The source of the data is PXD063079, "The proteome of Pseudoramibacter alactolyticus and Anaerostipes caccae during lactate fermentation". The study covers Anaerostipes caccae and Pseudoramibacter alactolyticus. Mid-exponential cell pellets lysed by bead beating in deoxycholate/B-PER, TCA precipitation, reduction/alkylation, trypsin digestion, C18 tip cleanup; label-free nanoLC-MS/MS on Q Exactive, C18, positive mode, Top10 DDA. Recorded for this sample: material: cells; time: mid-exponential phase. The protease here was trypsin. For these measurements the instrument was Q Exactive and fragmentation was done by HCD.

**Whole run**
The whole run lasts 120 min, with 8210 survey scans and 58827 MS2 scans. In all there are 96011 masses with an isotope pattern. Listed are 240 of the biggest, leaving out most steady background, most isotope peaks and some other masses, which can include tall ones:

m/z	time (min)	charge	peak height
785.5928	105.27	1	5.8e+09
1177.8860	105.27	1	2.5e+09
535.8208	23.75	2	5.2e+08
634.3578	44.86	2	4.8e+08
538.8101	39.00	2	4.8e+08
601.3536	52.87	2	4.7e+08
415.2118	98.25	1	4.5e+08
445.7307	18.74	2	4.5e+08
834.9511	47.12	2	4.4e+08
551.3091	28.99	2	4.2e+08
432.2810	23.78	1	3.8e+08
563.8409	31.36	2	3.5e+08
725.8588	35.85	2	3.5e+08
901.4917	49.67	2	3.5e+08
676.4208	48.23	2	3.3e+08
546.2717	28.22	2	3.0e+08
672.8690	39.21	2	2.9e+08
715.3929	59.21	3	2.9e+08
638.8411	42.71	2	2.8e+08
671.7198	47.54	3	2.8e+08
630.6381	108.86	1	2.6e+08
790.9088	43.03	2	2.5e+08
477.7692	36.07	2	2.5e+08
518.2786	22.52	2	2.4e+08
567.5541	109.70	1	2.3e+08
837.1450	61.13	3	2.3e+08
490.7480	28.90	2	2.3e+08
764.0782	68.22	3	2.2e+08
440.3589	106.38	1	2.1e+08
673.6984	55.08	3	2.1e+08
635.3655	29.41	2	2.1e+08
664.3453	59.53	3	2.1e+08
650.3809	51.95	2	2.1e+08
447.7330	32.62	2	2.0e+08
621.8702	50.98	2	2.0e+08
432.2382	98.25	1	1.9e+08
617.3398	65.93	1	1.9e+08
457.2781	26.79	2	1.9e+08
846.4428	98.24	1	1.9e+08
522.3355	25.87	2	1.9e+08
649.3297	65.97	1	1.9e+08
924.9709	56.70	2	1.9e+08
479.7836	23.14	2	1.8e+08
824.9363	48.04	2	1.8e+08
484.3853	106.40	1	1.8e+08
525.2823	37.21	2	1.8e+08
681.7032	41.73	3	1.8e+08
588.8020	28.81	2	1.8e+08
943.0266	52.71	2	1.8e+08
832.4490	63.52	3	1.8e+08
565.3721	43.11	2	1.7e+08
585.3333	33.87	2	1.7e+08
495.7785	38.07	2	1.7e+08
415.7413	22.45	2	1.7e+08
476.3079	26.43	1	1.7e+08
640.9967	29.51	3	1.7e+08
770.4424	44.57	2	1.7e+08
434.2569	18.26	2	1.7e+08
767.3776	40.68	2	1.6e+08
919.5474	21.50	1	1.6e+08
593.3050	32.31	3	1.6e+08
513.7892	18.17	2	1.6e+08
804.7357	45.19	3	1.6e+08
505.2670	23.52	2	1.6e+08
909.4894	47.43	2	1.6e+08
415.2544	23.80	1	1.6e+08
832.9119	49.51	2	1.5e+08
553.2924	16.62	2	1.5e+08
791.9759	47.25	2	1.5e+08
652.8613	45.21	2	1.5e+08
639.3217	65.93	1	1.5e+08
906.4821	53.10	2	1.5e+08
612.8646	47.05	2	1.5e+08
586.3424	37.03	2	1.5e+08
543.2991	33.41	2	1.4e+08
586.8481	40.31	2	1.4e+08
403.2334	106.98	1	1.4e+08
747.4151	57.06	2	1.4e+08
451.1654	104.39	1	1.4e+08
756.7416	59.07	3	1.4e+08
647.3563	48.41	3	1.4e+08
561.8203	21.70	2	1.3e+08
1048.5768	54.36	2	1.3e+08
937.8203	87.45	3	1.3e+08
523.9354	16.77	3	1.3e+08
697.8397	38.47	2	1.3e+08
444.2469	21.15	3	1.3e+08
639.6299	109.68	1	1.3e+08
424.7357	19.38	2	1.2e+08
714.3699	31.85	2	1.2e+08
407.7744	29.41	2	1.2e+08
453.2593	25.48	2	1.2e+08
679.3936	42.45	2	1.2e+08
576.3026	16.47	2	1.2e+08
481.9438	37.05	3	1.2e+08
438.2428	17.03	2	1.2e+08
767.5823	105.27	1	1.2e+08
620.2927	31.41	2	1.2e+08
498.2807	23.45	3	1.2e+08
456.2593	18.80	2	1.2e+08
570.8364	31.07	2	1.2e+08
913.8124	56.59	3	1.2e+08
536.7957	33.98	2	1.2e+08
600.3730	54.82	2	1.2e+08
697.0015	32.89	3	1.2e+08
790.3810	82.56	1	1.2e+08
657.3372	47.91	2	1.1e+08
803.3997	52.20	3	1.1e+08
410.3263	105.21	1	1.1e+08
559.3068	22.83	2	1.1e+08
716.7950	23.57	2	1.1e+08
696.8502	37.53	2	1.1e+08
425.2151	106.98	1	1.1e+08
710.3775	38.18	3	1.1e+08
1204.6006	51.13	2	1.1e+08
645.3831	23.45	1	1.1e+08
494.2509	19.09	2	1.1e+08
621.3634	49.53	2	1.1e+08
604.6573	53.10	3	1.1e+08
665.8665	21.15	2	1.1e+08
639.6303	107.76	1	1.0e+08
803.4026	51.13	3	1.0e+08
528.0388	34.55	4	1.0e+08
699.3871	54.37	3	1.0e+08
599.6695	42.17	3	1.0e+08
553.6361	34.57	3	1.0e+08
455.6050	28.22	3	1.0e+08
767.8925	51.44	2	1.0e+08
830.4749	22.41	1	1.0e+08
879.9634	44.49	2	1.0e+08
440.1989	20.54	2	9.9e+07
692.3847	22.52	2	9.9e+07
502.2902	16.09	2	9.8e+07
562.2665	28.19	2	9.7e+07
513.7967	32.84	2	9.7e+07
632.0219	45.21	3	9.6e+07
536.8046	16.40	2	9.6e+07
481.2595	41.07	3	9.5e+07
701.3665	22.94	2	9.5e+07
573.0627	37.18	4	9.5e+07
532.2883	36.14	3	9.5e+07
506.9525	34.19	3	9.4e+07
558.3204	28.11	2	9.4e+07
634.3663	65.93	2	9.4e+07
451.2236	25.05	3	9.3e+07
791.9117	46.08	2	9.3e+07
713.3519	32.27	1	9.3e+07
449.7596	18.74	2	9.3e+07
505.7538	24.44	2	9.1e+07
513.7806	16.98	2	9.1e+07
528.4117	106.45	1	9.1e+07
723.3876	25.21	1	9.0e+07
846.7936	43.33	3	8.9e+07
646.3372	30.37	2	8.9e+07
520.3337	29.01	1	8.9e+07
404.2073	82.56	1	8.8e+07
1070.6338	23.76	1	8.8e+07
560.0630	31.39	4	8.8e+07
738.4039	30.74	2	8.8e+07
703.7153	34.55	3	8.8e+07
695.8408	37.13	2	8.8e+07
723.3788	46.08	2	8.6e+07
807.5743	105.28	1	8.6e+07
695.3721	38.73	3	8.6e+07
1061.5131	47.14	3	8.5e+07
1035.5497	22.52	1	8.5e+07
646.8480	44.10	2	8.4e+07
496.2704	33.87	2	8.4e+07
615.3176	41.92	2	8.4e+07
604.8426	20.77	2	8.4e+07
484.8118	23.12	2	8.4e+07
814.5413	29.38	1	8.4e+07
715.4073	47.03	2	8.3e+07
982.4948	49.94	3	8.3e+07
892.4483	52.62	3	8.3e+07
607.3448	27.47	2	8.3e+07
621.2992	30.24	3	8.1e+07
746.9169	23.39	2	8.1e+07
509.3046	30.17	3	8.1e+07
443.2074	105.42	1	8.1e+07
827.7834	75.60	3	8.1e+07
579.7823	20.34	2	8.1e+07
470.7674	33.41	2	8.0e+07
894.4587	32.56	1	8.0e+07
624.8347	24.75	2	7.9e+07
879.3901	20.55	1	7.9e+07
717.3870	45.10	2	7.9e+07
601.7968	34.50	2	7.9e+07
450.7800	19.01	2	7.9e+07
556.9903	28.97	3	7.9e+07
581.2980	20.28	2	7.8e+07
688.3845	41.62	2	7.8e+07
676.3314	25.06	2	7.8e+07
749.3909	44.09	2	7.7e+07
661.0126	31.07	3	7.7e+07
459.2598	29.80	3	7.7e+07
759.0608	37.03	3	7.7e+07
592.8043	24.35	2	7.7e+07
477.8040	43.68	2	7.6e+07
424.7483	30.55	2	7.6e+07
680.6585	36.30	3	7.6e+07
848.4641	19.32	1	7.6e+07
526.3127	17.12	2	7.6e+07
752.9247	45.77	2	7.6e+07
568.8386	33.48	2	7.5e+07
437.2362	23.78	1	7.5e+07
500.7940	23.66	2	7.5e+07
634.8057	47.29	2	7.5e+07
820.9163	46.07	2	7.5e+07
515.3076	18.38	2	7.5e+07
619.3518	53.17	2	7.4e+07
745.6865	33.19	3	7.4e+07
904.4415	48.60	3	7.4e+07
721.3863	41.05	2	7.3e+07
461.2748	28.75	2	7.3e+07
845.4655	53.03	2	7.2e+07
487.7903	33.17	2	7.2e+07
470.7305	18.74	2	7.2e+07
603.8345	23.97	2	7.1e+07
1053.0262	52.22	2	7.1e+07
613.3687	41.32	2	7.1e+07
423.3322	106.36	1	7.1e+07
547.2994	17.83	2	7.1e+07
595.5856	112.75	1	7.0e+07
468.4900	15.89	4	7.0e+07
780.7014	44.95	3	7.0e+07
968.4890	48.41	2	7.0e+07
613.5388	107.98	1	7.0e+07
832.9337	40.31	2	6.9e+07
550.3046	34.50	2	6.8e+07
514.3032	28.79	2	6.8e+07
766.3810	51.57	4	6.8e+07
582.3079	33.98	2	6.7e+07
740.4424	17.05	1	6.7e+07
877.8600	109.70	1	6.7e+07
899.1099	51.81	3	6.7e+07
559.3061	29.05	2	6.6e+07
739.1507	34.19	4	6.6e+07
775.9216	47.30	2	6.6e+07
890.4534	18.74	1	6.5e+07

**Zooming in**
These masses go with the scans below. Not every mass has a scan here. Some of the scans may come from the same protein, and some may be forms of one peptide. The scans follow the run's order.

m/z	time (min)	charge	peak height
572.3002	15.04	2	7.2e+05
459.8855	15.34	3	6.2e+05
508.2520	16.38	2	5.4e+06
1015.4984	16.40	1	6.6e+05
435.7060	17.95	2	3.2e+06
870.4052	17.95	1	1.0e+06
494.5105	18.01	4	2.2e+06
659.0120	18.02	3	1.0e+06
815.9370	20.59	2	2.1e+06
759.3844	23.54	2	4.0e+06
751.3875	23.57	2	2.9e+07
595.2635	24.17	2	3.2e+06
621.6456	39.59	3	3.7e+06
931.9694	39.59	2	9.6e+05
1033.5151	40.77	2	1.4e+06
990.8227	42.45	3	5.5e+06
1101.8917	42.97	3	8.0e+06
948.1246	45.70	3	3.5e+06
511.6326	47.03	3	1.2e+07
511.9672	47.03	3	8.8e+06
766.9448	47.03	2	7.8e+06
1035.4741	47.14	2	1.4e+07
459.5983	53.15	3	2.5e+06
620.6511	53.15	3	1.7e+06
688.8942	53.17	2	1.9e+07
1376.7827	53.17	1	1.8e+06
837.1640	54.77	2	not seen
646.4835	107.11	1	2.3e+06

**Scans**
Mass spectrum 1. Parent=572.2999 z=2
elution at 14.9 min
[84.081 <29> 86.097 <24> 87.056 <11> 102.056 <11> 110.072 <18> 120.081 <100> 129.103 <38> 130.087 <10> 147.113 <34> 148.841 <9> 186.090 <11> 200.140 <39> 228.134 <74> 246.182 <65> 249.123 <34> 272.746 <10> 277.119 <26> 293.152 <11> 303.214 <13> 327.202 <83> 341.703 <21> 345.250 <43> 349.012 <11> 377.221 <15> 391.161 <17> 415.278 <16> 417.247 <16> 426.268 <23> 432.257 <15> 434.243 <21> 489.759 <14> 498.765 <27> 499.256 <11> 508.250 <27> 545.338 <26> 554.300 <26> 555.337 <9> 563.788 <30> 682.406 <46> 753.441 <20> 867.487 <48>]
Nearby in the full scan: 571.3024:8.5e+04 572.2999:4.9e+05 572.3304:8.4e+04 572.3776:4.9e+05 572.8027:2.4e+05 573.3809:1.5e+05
Best hit: FENAHIERK 0.99
Protein: Elongation factor P (efp, B0MDT4, Anaerostipes caccae)
Assigned peaks: y1 +K = 147.11, y2 +R = 303.21, y3 +E = 432.26, y4 +I = 545.34, y5 +H = 682.41, y5²⁺ = 341.70, y6 +A = 753.44, y6²⁺ = 377.22, y7 +N = 867.49, y7²⁺ = 434.24, y8²⁺ +E = 498.77, b2 +FE = 277.12, b3 +N = 391.16, b8²⁺ = 499.26, y1-H2O = 129.10, y1-NH3 = 130.09, y8-H2O²⁺ = 489.76, a2 = 249.12, prec-NH3²⁺ = 563.79, imm K-NH3 = 84.08, imm L/I = 86.10, imm N = 87.06, imm E = 102.06, imm H = 110.07, imm F = 120.08

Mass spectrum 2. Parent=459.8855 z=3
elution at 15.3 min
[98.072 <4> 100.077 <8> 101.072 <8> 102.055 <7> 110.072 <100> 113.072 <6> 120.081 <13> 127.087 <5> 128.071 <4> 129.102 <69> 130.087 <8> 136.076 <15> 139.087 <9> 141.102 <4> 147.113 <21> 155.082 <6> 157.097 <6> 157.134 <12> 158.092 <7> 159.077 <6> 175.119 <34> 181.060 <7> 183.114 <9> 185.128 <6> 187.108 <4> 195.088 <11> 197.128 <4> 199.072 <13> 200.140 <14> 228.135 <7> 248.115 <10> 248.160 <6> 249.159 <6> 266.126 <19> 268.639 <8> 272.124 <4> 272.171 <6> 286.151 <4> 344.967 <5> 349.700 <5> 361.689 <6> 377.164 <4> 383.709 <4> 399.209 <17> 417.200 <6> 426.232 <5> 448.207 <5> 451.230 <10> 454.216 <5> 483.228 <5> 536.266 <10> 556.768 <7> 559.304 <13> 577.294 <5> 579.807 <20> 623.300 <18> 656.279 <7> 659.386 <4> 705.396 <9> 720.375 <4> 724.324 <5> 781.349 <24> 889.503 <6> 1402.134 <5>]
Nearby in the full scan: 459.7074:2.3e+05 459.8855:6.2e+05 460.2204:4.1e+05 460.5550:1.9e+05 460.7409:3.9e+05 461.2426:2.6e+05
Best hit: GAHFGN(deam)AVSHSHR 0.95
Protein: Large ribosomal subunit protein bL28 (rpmB, B0M9Z3, Anaerostipes caccae)
Assigned peaks: y1 +R = 175.12, y3 +SH = 399.21, y4 +H = 536.27, y4²⁺ = 268.64, y5 +S = 623.30, y6²⁺ +V = 361.69, y9²⁺ +GN(deam)A = 483.23, y10²⁺ +F = 556.77, y11³⁺ +H = 417.20, b3 +GAH = 266.13, b7 = 656.28, y1-NH3 = 158.09, b3-H2O = 248.12, a2 = 101.07, prec-NH3³⁺ = 454.22, imm H = 110.07, imm F = 120.08

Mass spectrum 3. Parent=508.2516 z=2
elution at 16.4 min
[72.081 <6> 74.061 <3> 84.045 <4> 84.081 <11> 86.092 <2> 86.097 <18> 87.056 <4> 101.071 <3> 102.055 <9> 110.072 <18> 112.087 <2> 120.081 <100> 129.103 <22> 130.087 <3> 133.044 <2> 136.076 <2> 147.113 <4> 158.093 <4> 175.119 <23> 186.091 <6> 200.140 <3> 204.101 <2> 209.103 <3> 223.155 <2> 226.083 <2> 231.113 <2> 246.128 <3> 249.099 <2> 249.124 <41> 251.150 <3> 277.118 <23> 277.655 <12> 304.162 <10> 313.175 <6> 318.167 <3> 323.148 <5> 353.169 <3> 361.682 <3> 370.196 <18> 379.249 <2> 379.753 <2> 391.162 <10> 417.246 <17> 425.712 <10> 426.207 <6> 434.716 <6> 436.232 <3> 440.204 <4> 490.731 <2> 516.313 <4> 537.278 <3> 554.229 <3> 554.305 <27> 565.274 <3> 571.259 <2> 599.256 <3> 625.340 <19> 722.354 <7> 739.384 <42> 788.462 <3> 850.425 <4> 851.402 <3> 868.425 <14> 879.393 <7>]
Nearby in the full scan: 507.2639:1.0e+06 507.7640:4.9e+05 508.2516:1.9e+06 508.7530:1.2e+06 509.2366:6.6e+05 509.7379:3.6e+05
Compared with scan 1, the neutral mass is about 128.10 Da lighter. The peaks in common include scan 1's b2 and b3. Moved by the same mass, divided by the ion's charge: scan 1's y2 to 175.12 (y1 here), y3 to 304.16 (y2 here), y4 to 417.25 (y3 here), y5 to 554.31 (y4 here), y5²⁺ to 277.66 (y4²⁺ here).
Best hit: FENAHIER 0.99
Protein: Elongation factor P (efp, B0MDT4, Anaerostipes caccae)
Assigned peaks: y1 +R = 175.12, y2 +E = 304.16, y3 +I = 417.25, y4 +H = 554.31, y4²⁺ = 277.66, y5 +A = 625.34, y5²⁺ = 313.18, y6 +N = 739.38, y6²⁺ = 370.20, y7 +E = 868.43, y7²⁺ = 434.72, b2 +FE = 277.12, b3 +N = 391.16, b5 +AH = 599.26, y1-NH3 = 158.09, y4-NH3 = 537.28, y6-NH3 = 722.35, y6-NH3²⁺ = 361.68, y7-H2O = 850.43, y7-NH3 = 851.40, y7-H2O²⁺ = 425.71, y7-NH3²⁺ = 426.21, a2 = 249.12, a5 = 571.26, internal-AH = 209.10, internal-HI-CO = 223.16, internal-HI = 251.15, internal-NAH = 323.15, internal-NAHI = 436.23, imm E-H2O = 84.05, imm L/I = 86.10, imm N = 87.06, imm E = 102.06, imm H = 110.07, imm R-NH3 = 112.09, imm F = 120.08

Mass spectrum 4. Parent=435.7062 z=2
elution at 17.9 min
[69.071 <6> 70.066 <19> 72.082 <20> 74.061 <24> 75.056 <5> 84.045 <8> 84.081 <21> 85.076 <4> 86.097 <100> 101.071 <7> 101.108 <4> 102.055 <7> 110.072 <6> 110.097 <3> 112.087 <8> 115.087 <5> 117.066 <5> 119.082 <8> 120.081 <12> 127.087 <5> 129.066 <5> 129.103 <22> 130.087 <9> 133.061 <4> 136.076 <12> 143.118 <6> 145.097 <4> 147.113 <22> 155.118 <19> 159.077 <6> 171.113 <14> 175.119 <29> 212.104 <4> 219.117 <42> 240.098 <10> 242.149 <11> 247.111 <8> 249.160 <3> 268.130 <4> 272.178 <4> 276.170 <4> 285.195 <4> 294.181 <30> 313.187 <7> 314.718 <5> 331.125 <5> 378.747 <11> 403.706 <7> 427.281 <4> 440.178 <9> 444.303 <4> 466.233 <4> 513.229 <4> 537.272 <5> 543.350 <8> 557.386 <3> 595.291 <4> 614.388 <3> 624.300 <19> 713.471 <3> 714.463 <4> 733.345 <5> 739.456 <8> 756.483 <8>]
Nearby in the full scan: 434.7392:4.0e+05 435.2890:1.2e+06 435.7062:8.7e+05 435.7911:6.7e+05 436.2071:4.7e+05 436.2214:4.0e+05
Best hit: M(ox)VSAGDFK 0.99
Protein: Elongation factor P (efp, B0MDT4, Anaerostipes caccae)
Assigned peaks: y1 +K = 147.11, y2 +F = 294.18, y4 +GD = 466.23, y5 +A = 537.27, y6 +S = 624.30, b2 +M(ox)V = 247.11, y1-H2O = 129.10, y1-NH3 = 130.09, y2-H2O = 276.17, b6-CH4SO = 513.23, a2 = 219.12, prec-CH4SO²⁺ = 403.71, internal-SAGD = 331.13, imm V = 72.08, imm K-NH3 = 84.08, imm K = 101.11, imm F = 120.08
Another precursor seems to contribute: IGAAIIRR/2 at m/z 435.29, with b2 = 171.11, y1 = 175.12, b3 = 242.15, b4 = 313.19, y3 = 444.30, y4 = 557.39, y7 = 756.48

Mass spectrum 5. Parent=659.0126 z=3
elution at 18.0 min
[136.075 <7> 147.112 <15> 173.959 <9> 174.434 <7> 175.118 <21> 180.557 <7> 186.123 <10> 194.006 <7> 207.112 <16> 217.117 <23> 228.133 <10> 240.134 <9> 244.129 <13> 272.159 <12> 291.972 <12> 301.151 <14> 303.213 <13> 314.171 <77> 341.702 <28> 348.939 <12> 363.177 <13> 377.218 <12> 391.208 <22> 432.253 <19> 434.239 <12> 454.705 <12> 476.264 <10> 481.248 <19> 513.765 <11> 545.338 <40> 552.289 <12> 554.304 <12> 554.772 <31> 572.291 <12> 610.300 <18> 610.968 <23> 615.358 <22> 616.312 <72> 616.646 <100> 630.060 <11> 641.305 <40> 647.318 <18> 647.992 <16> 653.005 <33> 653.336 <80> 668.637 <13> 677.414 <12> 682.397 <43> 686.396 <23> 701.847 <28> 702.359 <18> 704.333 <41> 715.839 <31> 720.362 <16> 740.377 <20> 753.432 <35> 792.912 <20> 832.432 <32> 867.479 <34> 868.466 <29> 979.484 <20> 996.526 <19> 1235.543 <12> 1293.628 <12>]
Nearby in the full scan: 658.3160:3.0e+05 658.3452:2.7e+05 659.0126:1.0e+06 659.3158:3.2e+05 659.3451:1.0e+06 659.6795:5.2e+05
Against scan 1, this peptide measures about 831.43 Da heavier. Shared peaks include scan 1's y3, y4, y5, y5²⁺, y6, y6²⁺, y7 and y7²⁺.
Best hit: SFRPSEKFENAHIERK 0.99
Protein: Elongation factor P (efp, B0MDT4, Anaerostipes caccae)
Assigned peaks: y1 +K = 147.11, y2 +R = 303.21, y3 +E = 432.25, y4 +I = 545.34, y5 +H = 682.40, y5²⁺ = 341.70, y6 +A = 753.43, y6²⁺ = 377.22, y7 +N = 867.48, y7²⁺ = 434.24, y8 +E = 996.53, y9²⁺ +F = 572.29, y13²⁺ = 792.91, b3 +SFR = 391.21, b6 +PSE = 704.33, b7 +K = 832.43, b8 +F = 979.48, b9²⁺ +E = 554.77, b11 +NA = 1293.63, b11²⁺ = 647.32, b12²⁺ +H = 715.84, b8-H2O²⁺ = 481.25, a2 = 207.11, prec-H2O³⁺ = 653.01, prec-NH3³⁺ = 653.34

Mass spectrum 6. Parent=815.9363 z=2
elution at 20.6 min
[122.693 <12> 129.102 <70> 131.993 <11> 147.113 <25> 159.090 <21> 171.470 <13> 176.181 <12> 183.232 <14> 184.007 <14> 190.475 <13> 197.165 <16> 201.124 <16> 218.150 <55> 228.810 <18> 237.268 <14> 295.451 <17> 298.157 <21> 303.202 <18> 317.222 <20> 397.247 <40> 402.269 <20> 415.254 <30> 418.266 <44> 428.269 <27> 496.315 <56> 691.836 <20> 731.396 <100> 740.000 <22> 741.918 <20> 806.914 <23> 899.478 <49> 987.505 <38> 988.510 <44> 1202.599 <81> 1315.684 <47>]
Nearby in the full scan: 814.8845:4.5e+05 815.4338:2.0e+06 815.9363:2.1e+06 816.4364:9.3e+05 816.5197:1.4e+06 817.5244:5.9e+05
Best hit: KWLSQGAQPTDTVAK with an M+1 precursor 0.99
Protein: Small ribosomal subunit protein bS16 (rpsP, B0MJ60, Anaerostipes caccae)
Assigned peaks: y1 +K = 147.11, y2 +A = 218.15, y3 +V = 317.22, y4 +T = 418.27, y7 +PTD = 731.40, y10 +GAQ = 987.51, y12 +SQ = 1202.60, y13 +L = 1315.68, b3 +KWL = 428.27, b8 = 899.48, y1-H2O = 129.10, y2-NH3 = 201.12, b2-NH3 = 298.16, prec-NH3²⁺ = 806.91, imm W = 159.09, y10 isotope = 988.51

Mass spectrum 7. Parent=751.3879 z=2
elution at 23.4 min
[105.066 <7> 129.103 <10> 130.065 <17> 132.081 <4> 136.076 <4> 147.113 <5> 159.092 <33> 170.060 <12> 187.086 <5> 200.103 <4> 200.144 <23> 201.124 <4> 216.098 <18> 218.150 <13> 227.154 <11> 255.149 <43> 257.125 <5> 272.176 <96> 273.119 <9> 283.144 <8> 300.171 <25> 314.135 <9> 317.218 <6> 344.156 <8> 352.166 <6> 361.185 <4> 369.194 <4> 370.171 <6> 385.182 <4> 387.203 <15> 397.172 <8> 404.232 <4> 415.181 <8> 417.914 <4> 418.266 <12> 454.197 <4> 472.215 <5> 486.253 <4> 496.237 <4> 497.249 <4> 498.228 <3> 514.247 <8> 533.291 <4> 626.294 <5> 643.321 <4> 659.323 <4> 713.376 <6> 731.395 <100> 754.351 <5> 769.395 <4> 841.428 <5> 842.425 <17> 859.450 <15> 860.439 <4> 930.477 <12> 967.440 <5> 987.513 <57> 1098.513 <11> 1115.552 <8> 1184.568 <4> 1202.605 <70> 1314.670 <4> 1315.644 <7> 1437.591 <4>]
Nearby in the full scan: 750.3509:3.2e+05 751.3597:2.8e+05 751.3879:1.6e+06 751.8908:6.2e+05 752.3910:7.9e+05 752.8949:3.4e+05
Best hit: WLSQGAQPTDTVAK 0.99
Protein: Small ribosomal subunit protein bS16 (rpsP, B0MJ60, Anaerostipes caccae)
Assigned peaks: y1 +K = 147.11, y2 +A = 218.15, y3 +V = 317.22, y4 +T = 418.27, y5 +D = 533.29, y7 +PT = 731.40, y8 +Q = 859.45, y9 +A = 930.48, y10 +G = 987.51, y12 +SQ = 1202.61, b2 +WL = 300.17, b3 +S = 387.20, b6 +QGA = 643.32, y1-H2O = 129.10, y2-NH3 = 201.12, y7-H2O = 713.38, y8-NH3 = 842.43, b3-H2O = 369.19, b4-H2O = 497.25, b4-NH3 = 498.23, b6-NH3 = 626.29, b7-NH3 = 754.35, a2 = 272.18, internal-AQ = 200.10, internal-SQ = 216.10, internal-QGA = 257.13, internal-SQG = 273.12, internal-PTD = 314.14, internal-SQGA = 344.16, internal-QGAQ = 385.18, internal-PTDT = 415.18, internal-PTDTV = 514.25, imm W = 159.09

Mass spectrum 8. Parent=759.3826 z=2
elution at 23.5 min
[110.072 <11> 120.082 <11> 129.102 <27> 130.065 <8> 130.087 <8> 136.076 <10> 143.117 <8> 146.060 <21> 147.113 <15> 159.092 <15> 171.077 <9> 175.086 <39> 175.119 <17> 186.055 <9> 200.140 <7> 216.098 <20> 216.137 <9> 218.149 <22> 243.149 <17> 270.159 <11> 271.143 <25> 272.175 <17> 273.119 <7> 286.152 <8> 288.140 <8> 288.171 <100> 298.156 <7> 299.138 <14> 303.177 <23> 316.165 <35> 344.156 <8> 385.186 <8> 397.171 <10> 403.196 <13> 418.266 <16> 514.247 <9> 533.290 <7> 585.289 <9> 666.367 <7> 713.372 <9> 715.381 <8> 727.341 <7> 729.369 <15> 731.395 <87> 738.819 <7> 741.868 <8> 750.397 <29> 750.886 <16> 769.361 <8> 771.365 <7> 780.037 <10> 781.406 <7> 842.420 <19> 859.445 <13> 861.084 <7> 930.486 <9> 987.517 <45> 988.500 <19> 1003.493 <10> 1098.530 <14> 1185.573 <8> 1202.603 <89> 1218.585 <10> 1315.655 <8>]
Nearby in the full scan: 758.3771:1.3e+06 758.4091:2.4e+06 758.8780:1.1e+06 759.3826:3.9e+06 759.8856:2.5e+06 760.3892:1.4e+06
Relative to scan 7, this peptide measures about 15.99 Da heavier. Shared peaks include scan 7's y2, y4, y5, y7, y8, y9, y10 and y12. Moved by the same mass: that scan's b2 to 316.17, b3 to 403.20.
Best hit: W(ox)LSQGAQPTDTVAK 0.75
Protein: Small ribosomal subunit protein bS16 (rpsP, B0MJ60, Anaerostipes caccae), if the peptide is right
Assigned peaks: y1 +K = 147.11, y2 +A = 218.15, y4 +TV = 418.27, y5 +D = 533.29, y7 +PT = 731.40, y8 +Q = 859.45, y9 +A = 930.49, y10 +G = 987.52, y12 +SQ = 1202.60, b2 +W(ox)L = 316.17, b3 +S = 403.20, y1-H2O = 129.10, y1-NH3 = 130.09, y2-H2O = 200.14, y7-H2O = 713.37, y8-NH3 = 842.42, y11-NH3 = 1098.53, y12-NH3 = 1185.57, b2-H2O = 298.16, b3-H2O = 385.19, b7-H2O = 769.36, a1 = 175.09, a2 = 288.17, internal-SQ = 216.10, internal-SQG = 273.12, internal-SQGA = 344.16, internal-PTDTV = 514.25, internal-PTDTVA = 585.29, imm W = 159.09

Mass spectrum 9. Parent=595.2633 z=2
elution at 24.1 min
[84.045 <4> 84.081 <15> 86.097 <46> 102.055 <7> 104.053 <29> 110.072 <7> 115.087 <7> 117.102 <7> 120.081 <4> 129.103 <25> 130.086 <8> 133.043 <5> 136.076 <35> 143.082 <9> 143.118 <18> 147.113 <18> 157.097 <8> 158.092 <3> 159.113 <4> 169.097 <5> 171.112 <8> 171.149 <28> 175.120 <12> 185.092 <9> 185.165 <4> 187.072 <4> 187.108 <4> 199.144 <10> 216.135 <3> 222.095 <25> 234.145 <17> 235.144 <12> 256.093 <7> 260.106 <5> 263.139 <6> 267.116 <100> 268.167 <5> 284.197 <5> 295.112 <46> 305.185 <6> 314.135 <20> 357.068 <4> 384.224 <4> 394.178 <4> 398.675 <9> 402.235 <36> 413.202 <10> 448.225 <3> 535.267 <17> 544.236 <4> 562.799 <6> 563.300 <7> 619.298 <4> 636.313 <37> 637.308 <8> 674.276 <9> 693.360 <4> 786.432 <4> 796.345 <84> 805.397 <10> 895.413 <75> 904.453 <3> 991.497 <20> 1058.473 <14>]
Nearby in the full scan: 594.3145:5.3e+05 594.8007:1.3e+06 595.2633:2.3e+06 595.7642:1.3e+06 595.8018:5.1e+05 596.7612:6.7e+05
Best hit: MYVC(cam)TSC(cam)LR 0.99
Protein: Large ribosomal subunit protein bL28 (rpmB, B0M9Z3, Anaerostipes caccae)
Assigned peaks: y1 +R = 175.12, y4 +SC(cam)L = 535.27, y5 +T = 636.31, y6 +C(cam) = 796.35, y6²⁺ = 398.68, y7 +V = 895.41, y8 +Y = 1058.47, b2 +MY = 295.11, b3 +V = 394.18, y1-NH3 = 158.09, a2 = 267.12, internal-YV-CO = 235.14, internal-VC(cam) = 260.11, internal-YV = 263.14, imm L/I = 86.10, imm M = 104.05, imm C(cam) = 133.04, imm Y = 136.08

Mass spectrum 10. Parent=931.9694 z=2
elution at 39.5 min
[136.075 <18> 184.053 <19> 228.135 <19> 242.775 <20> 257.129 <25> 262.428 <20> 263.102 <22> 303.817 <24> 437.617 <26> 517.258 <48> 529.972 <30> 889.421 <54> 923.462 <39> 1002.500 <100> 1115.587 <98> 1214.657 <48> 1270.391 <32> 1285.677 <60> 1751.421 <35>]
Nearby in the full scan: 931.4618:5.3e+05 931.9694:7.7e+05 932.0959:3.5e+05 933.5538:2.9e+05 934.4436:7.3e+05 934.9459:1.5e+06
Best hit: FDENAAVIIKEDMNPR with an M+1 precursor 0.90
Protein: Large ribosomal subunit protein uL14 (rplN, B0MGU7, Anaerostipes caccae)
Assigned peaks: y4 = 517.26, y7 +KED = 889.42, y8 +I = 1002.50, y9 +I = 1115.59, y10 +V = 1214.66, y11 +A = 1285.68, b2 +FD = 263.10

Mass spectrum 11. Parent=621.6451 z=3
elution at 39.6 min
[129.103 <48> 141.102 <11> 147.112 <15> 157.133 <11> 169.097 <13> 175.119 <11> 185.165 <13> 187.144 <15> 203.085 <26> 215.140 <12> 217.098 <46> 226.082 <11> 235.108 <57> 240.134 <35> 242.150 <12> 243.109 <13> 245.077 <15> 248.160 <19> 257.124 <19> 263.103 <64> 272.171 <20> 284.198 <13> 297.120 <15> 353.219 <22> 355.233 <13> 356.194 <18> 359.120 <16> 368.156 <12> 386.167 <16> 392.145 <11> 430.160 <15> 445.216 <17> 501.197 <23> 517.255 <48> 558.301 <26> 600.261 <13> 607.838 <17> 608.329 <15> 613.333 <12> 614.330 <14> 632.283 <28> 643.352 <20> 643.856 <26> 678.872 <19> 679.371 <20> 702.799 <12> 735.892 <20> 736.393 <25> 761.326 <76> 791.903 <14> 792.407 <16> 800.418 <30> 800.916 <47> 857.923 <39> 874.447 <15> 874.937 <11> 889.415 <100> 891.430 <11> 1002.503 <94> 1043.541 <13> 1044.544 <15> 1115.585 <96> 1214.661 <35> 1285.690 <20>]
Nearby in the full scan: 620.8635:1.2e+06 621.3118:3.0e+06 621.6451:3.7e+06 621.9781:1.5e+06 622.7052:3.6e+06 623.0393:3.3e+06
Best hit: FDENAAVIIKEDMNPR with an M+1 precursor 0.99
Protein: Large ribosomal subunit protein uL14 (rplN, B0MGU7, Anaerostipes caccae)
Assigned peaks: y1 +R = 175.12, y2 +P = 272.17, y4 +MN = 517.26, y5 +D = 632.28, y6 +E = 761.33, y7 +K = 889.42, y7²⁺ = 445.22, y8 +I = 1002.50, y9 +I = 1115.59, y9²⁺ = 558.30, y10 +V = 1214.66, y10²⁺ = 607.84, y11 +A = 1285.69, y11²⁺ = 643.35, y12²⁺ +A = 678.87, y13²⁺ +N = 735.89, y14²⁺ +E = 800.42, y15²⁺ +D = 857.92, b2 +FD = 263.10, b3 +E = 392.15, y14-NH3²⁺ = 791.90, a2 = 235.11, internal-AAV = 242.15, internal-DE = 245.08, internal-NAA = 257.12, internal-AVI = 284.20, internal-AAVI = 355.23, internal-NAAV = 356.19, internal-DEN = 359.12, internal-ENAA = 386.17, internal-DENA = 430.16, y11²⁺ isotope = 643.86, y12²⁺ isotope = 679.37, y13²⁺ isotope = 736.39, y14-NH3²⁺ isotope = 792.41, y14²⁺ isotope = 800.92

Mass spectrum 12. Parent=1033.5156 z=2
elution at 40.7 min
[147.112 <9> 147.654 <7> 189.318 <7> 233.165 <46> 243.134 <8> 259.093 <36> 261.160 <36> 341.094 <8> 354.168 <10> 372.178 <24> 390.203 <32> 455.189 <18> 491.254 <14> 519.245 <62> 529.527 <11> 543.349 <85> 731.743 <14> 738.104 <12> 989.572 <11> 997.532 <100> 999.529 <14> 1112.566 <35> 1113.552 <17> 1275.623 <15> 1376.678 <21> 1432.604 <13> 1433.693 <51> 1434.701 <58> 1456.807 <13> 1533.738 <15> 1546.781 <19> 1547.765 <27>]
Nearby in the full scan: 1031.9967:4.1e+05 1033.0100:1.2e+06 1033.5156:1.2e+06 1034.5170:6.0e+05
Best hit: FIEEIGTYDPNQDPSVIK with an M+1 precursor 0.99
Protein: Small ribosomal subunit protein bS16 (rpsP, B0MJ60, Anaerostipes caccae)
Assigned peaks: y1 +K = 147.11, y5 = 543.35, y9 = 997.53, y10 +D = 1112.57, y11 +Y = 1275.62, y12 +T = 1376.68, y13 +G = 1433.69, y14 +I = 1546.78, b2 +FI = 261.16, b3 +E = 390.20, b4 +E = 519.25, a2 = 233.17, a4 = 491.25, internal-IE = 243.13, internal-EE = 259.09, internal-IEE-H2O = 354.17, internal-IEE = 372.18, internal-DPNQ = 455.19, y13 isotope = 1434.70

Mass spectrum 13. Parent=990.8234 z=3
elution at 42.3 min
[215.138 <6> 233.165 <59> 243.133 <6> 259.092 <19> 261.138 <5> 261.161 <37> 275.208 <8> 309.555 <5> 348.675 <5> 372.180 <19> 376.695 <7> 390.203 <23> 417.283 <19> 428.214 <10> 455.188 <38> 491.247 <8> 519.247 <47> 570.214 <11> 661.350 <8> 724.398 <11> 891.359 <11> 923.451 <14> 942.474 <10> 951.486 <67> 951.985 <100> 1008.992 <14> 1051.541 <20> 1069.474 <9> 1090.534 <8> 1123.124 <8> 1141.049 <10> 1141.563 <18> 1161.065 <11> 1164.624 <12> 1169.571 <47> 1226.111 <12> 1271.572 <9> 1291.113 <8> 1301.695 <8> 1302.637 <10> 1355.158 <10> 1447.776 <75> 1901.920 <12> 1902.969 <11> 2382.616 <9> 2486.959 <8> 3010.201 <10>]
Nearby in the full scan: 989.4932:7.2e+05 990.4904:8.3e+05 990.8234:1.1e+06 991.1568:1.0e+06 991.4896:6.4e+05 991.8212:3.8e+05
Best hit: FIEEIGTYDPNQDPSVIKFDEDAAKK with an M+1 precursor 0.99
Protein: Small ribosomal subunit protein bS16 (rpsP, B0MJ60, Anaerostipes caccae)
Assigned peaks: y2 +KK = 275.21, y4 +AA = 417.28, y6 +ED = 661.35, y8 +FD = 923.45, y9 +K = 1051.54, y10 +I = 1164.62, y13 +PSV = 1447.78, y13²⁺ = 724.40, y17²⁺ = 951.49, y18²⁺ +D = 1008.99, y19²⁺ +Y = 1090.53, y20²⁺ +T = 1141.05, y21²⁺ +G = 1169.57, y22²⁺ +I = 1226.11, y24²⁺ +EE = 1355.16, b2 +FI = 261.16, b3 +E = 390.20, b4 +E = 519.25, y17-H2O²⁺ = 942.47, y21-NH3²⁺ = 1161.07, a2 = 233.17, a4 = 491.25, internal-IE-CO = 215.14, internal-IE = 243.13, internal-EE = 259.09, internal-IEE = 372.18, internal-DPNQ = 455.19, y17²⁺ isotope = 951.99

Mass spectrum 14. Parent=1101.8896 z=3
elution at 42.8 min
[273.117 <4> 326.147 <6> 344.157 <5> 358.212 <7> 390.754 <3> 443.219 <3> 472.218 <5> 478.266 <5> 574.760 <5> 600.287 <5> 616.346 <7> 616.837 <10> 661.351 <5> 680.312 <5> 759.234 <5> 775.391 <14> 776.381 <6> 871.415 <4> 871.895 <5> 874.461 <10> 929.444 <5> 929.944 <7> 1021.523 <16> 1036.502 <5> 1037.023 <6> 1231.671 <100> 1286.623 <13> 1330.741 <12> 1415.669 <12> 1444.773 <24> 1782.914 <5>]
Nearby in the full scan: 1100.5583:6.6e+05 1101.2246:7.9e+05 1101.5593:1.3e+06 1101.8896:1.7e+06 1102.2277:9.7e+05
Best hit: GNTAQGATKPC(cam)TVETGANVNVPLFVNQGDTLK with an M+2 precursor 0.75; or GNTAQGATKPC(cam)TVETGAN(deam)VNVPLFVNQGDTLK with an M+1 precursor 0.10
Protein: Elongation factor P (efp, B0MDT4, Anaerostipes caccae)
Assigned peaks, assuming the first: y6 = 661.35, y7 +N = 775.39, y8 +V = 874.46, y9 +F = 1021.52, y11 +PL = 1231.67, y11²⁺ = 616.35, y12 +V = 1330.74, y13 +N = 1444.77, b3 +GNT = 273.12, b4 +A = 344.16, b5 +Q = 472.22, b13 = 1286.62, b14 +E = 1415.67, b19²⁺ = 929.44, b4-H2O = 326.15, internal-PLF = 358.21, b19²⁺ isotope = 929.94

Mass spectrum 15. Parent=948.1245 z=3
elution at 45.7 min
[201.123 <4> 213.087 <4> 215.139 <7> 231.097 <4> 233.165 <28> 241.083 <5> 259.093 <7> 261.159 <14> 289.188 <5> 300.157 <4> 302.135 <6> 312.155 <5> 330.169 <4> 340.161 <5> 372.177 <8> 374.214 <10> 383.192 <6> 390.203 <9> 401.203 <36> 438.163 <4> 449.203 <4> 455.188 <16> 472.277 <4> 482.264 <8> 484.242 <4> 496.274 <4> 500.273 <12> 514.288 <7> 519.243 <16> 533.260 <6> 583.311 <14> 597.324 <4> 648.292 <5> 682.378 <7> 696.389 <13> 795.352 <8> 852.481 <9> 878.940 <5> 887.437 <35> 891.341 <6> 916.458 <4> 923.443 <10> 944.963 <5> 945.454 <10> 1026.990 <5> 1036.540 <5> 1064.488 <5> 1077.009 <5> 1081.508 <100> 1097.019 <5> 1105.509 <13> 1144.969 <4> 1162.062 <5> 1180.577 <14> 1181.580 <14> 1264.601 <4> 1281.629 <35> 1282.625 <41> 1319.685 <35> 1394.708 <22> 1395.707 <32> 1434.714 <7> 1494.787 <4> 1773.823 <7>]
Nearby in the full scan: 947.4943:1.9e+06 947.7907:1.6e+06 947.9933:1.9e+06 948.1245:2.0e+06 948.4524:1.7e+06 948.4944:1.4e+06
Best hit: FIEEIGTYDPNQDPSVIKFDEDAAK with an M+1 precursor 0.99
Protein: Small ribosomal subunit protein bS16 (rpsP, B0MJ60, Anaerostipes caccae)
Assigned peaks: y3 +AAK = 289.19, y5 +ED = 533.26, y6 +D = 648.29, y7 +F = 795.35, y8 +K = 923.44, y9 +I = 1036.54, y12 +PSV = 1319.69, y13 +D = 1434.71, y16²⁺ +PNQ = 887.44, y17²⁺ +D = 944.96, y19²⁺ +TY = 1077.01, y20²⁺ +G = 1105.51, y21²⁺ +I = 1162.06, b2 +FI = 261.16, b3 +E = 390.20, b4 +E = 519.24, y2-NH3 = 201.12, y20-NH3²⁺ = 1097.02, a2 = 233.17, internal-EIG = 300.16, internal-PNQ = 340.16, internal-IEE = 372.18, internal-EIGT = 401.20, internal-DPNQ = 455.19

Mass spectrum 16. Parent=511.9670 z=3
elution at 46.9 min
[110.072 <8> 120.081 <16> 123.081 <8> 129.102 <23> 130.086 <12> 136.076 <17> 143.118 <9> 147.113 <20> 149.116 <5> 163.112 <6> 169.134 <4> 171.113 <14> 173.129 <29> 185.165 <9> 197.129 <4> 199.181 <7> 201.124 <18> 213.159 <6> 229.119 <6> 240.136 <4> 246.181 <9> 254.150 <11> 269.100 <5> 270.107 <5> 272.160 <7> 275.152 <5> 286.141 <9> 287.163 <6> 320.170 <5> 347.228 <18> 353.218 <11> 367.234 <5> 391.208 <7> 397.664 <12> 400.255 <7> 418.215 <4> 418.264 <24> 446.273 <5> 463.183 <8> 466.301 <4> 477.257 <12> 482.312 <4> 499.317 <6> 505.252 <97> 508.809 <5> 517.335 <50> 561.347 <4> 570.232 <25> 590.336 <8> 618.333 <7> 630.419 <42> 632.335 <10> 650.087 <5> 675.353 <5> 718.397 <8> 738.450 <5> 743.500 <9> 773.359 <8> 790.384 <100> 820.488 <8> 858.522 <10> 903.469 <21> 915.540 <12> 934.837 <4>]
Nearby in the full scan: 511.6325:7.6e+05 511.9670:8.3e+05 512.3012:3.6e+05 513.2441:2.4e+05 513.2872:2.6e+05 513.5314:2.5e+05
Best hit: RYANIGDIIVATVK with an M+1 precursor 0.99
Protein: Large ribosomal subunit protein uL14 (rplN, B0MGU7, Anaerostipes caccae)
Assigned peaks: y1 +K = 147.11, y2 +V = 246.18, y3 +T = 347.23, y4 +A = 418.26, y5 +V = 517.34, y6 +I = 630.42, y7 +I = 743.50, y8 +D = 858.52, y9 +G = 915.54, b2 +RY = 320.17, b3 +A = 391.21, b4 +N = 505.25, b5 +I = 618.33, b6 +G = 675.35, b7 +D = 790.38, b8 +I = 903.47, y1-H2O = 129.10, y1-NH3 = 130.09, y4-H2O = 400.26, y4-NH3²⁺ = 201.12, y5-H2O = 499.32, b7-NH3 = 773.36, a4 = 477.26, a5 = 590.34, internal-IG-CO = 143.12, internal-IG = 171.11, internal-IV-CO = 185.17, internal-IV = 213.16, internal-DI = 229.12, internal-VAT-H2O = 254.15, internal-VAT = 272.16, internal-IGD = 286.14, imm Y = 136.08

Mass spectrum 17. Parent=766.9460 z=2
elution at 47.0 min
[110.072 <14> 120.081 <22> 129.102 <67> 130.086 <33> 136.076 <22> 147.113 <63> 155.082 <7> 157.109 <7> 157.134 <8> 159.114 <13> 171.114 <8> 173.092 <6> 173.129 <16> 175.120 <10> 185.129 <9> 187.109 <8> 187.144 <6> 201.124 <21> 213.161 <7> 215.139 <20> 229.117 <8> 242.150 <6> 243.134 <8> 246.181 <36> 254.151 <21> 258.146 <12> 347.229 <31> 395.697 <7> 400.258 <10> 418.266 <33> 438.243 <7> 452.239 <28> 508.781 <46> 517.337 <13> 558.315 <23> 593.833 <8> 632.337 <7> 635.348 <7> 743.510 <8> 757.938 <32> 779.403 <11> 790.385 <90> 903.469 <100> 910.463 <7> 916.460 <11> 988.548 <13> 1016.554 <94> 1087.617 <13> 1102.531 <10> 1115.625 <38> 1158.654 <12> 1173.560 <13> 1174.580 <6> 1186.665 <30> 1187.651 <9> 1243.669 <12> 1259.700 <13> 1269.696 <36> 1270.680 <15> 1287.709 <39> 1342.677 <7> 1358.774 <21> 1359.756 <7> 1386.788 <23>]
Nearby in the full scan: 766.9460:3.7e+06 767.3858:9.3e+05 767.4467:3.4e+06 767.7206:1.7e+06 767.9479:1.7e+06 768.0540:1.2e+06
Best hit: RYANIGDIIVATVK 0.99
Protein: Large ribosomal subunit protein uL14 (rplN, B0MGU7, Anaerostipes caccae)
Assigned peaks: y1 +K = 147.11, y2 +V = 246.18, y3 +T = 347.23, y4 +A = 418.27, y5 +V = 517.34, y7 +II = 743.51, b7 = 790.39, b7²⁺ = 395.70, b8 +I = 903.47, b8²⁺ = 452.24, b9 +I = 1016.55, b9²⁺ = 508.78, b10 +V = 1115.63, b10²⁺ = 558.32, b11 +A = 1186.67, b11²⁺ = 593.83, b12 +T = 1287.71, b13 +V = 1386.79, y1-H2O = 129.10, y1-NH3 = 130.09, y4-H2O = 400.26, y13-H2O = 1358.77, y13-NH3 = 1359.76, b12-H2O = 1269.70, b12-NH3 = 1270.68, b12-H2O²⁺ = 635.35, prec-H2O²⁺ = 757.94, internal-AT-H2O = 155.08, internal-IG = 171.11, internal-AT = 173.09, internal-TV-CO = 173.13, internal-TV = 201.12, internal-IV = 213.16, internal-DI = 229.12, imm Y = 136.08

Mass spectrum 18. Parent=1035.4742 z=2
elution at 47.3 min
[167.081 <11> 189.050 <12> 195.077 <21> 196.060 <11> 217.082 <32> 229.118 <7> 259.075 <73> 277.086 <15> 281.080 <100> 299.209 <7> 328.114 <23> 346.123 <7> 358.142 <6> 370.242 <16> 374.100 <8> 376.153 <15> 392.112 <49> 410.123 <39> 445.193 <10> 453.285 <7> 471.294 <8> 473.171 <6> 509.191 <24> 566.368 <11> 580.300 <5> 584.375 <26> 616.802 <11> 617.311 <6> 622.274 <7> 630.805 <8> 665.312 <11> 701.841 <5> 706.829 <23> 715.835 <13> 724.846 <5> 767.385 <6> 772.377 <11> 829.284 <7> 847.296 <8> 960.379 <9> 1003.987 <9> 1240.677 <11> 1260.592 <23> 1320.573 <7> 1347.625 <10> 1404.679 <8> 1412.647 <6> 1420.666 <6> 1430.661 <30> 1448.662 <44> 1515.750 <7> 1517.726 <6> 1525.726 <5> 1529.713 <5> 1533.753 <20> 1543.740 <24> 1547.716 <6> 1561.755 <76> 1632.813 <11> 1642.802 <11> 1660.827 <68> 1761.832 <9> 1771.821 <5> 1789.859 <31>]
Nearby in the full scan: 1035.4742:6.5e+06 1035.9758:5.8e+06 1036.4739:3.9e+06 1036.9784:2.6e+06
Best hit: none found

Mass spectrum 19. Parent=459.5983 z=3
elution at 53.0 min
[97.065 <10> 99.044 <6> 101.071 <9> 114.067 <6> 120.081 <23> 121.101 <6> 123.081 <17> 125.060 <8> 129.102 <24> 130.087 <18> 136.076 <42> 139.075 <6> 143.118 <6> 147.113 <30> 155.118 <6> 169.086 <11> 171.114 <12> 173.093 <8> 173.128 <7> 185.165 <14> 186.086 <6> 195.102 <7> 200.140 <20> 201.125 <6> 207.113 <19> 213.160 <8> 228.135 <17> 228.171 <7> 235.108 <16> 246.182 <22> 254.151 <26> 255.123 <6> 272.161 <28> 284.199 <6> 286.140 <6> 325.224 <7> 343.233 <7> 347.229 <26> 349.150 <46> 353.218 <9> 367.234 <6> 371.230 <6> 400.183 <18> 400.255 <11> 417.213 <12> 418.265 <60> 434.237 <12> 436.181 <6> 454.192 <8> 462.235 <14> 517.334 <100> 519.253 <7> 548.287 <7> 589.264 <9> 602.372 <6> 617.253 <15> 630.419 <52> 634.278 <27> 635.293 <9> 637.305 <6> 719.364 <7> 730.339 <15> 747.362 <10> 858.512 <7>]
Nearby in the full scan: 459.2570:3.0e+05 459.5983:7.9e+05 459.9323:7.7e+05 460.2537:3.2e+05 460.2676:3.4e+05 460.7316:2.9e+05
Against scan 17, this peptide measures about 156.10 Da lighter. Recurring here: that scan's y1, y2, y3, y4 and y5. Moved by the same mass: scan 17's b7 to 634.28 (b6 here), b8 to 747.36 (b7 here).
Best hit: YANIGDIIVATVK 0.99
Protein: Large ribosomal subunit protein uL14 (rplN, B0MGU7, Anaerostipes caccae)
Assigned peaks: y1 +K = 147.11, y2 +V = 246.18, y3 +T = 347.23, y4 +A = 418.27, y5 +V = 517.33, y6 +I = 630.42, b2 +YA = 235.11, b3 +N = 349.15, b4 +I = 462.24, b5 +G = 519.25, b6 +D = 634.28, b7 +I = 747.36, y1-H2O = 129.10, y1-NH3 = 130.09, y2-H2O = 228.17, y4-H2O = 400.26, y4-NH3²⁺ = 201.13, b6-NH3 = 617.25, b7-NH3 = 730.34, a2 = 207.11, a4 = 434.24, internal-IG-CO = 143.12, internal-IG = 171.11, internal-AT = 173.09, internal-IV-CO = 185.17, internal-AN = 186.09, internal-NI-CO = 200.14, internal-IV = 213.16, internal-NI = 228.14, internal-VAT-H2O = 254.15, internal-VAT = 272.16, internal-IVA = 284.20, internal-IGD = 286.14, internal-VATV = 371.23, internal-NIGD = 400.18, imm Y = 136.08

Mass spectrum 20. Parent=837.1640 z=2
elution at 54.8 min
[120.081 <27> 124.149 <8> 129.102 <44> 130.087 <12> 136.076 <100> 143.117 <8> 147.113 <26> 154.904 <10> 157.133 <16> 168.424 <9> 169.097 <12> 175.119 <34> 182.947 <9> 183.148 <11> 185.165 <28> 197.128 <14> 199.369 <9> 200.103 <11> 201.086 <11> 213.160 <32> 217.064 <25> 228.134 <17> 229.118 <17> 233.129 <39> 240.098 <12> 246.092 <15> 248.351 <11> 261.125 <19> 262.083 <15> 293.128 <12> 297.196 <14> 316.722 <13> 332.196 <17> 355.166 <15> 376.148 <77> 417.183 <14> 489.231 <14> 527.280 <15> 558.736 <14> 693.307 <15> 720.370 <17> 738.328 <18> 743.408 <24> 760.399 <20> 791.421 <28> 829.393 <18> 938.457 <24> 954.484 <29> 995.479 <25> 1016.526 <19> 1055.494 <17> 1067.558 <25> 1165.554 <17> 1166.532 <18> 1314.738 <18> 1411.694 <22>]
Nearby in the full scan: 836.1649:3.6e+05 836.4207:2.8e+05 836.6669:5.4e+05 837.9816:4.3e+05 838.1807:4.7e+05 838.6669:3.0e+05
Best hit: unassigned

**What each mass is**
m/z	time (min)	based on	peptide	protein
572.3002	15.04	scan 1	FENAHIERK	efp
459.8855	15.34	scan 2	GAHFGN(deam)AVSHSHR	rpmB
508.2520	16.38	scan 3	FENAHIER	efp
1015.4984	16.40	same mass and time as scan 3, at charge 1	FENAHIER	efp
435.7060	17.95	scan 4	M(ox)VSAGDFK	efp
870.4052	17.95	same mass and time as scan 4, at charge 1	M(ox)VSAGDFK	efp
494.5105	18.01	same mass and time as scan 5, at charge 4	SFRPSEKFENAHIERK	efp
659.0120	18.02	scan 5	SFRPSEKFENAHIERK	efp
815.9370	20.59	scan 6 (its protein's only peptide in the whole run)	KWLSQGAQPTDTVAK with an M+1 precursor	rpsP (rests on one peptide)
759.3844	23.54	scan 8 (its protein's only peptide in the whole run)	W(ox)LSQGAQPTDTVAK (uncertain)	rpsP, if the peptide is right (rests on one peptide)
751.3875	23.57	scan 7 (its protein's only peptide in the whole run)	WLSQGAQPTDTVAK	rpsP (rests on one peptide)
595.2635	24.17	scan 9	MYVC(cam)TSC(cam)LR	rpmB
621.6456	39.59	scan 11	FDENAAVIIKEDMNPR with an M+1 precursor	rplN
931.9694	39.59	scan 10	FDENAAVIIKEDMNPR with an M+1 precursor	rplN
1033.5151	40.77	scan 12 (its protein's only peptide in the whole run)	FIEEIGTYDPNQDPSVIK with an M+1 precursor	rpsP (rests on one peptide)
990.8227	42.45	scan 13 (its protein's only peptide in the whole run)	FIEEIGTYDPNQDPSVIKFDEDAAKK with an M+1 precursor	rpsP (rests on one peptide)
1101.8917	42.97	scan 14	GNTAQGATKPC(cam)TVETGANVNVPLFVNQGDTLK with an M+2 precursor (uncertain)	efp
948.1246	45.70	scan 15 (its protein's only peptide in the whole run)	FIEEIGTYDPNQDPSVIKFDEDAAK with an M+1 precursor	rpsP (rests on one peptide)
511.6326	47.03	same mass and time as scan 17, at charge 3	RYANIGDIIVATVK	rplN
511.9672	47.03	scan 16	RYANIGDIIVATVK with an M+1 precursor	rplN
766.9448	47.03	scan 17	RYANIGDIIVATVK	rplN
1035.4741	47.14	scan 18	not assigned	-
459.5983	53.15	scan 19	YANIGDIIVATVK	rplN
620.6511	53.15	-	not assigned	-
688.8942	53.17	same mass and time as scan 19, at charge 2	YANIGDIIVATVK	rplN
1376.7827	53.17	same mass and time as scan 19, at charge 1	YANIGDIIVATVK	rplN
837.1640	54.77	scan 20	not assigned	-
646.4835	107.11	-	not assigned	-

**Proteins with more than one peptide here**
- Scans 1, 3, 4, 5 and 14: 5 peptides of Elongation factor P (efp, B0MDT4, Anaerostipes caccae). These scans cover residues 1-8, 53-68 and 142-173 of its 185 residues.
- Scans 2 and 9: 2 peptides of Large ribosomal subunit protein bL28 (rpmB, B0M9Z3, Anaerostipes caccae). These scans cover residues 10-22 and 46-54 of its 61 residues.
- Scans 6, 7, 12, 13 and 15: 5 peptides of Small ribosomal subunit protein bS16 (rpsP, B0MJ60, Anaerostipes caccae). These scans cover residues 38-77 of its 86 residues. Scan 8 may belong here too.
- Scans 10, 11, 16, 17 and 19: 3 peptides of Large ribosomal subunit protein uL14 (rplN, B0MGU7, Anaerostipes caccae). These scans cover residues 31-44 and 79-94 of its 122 residues.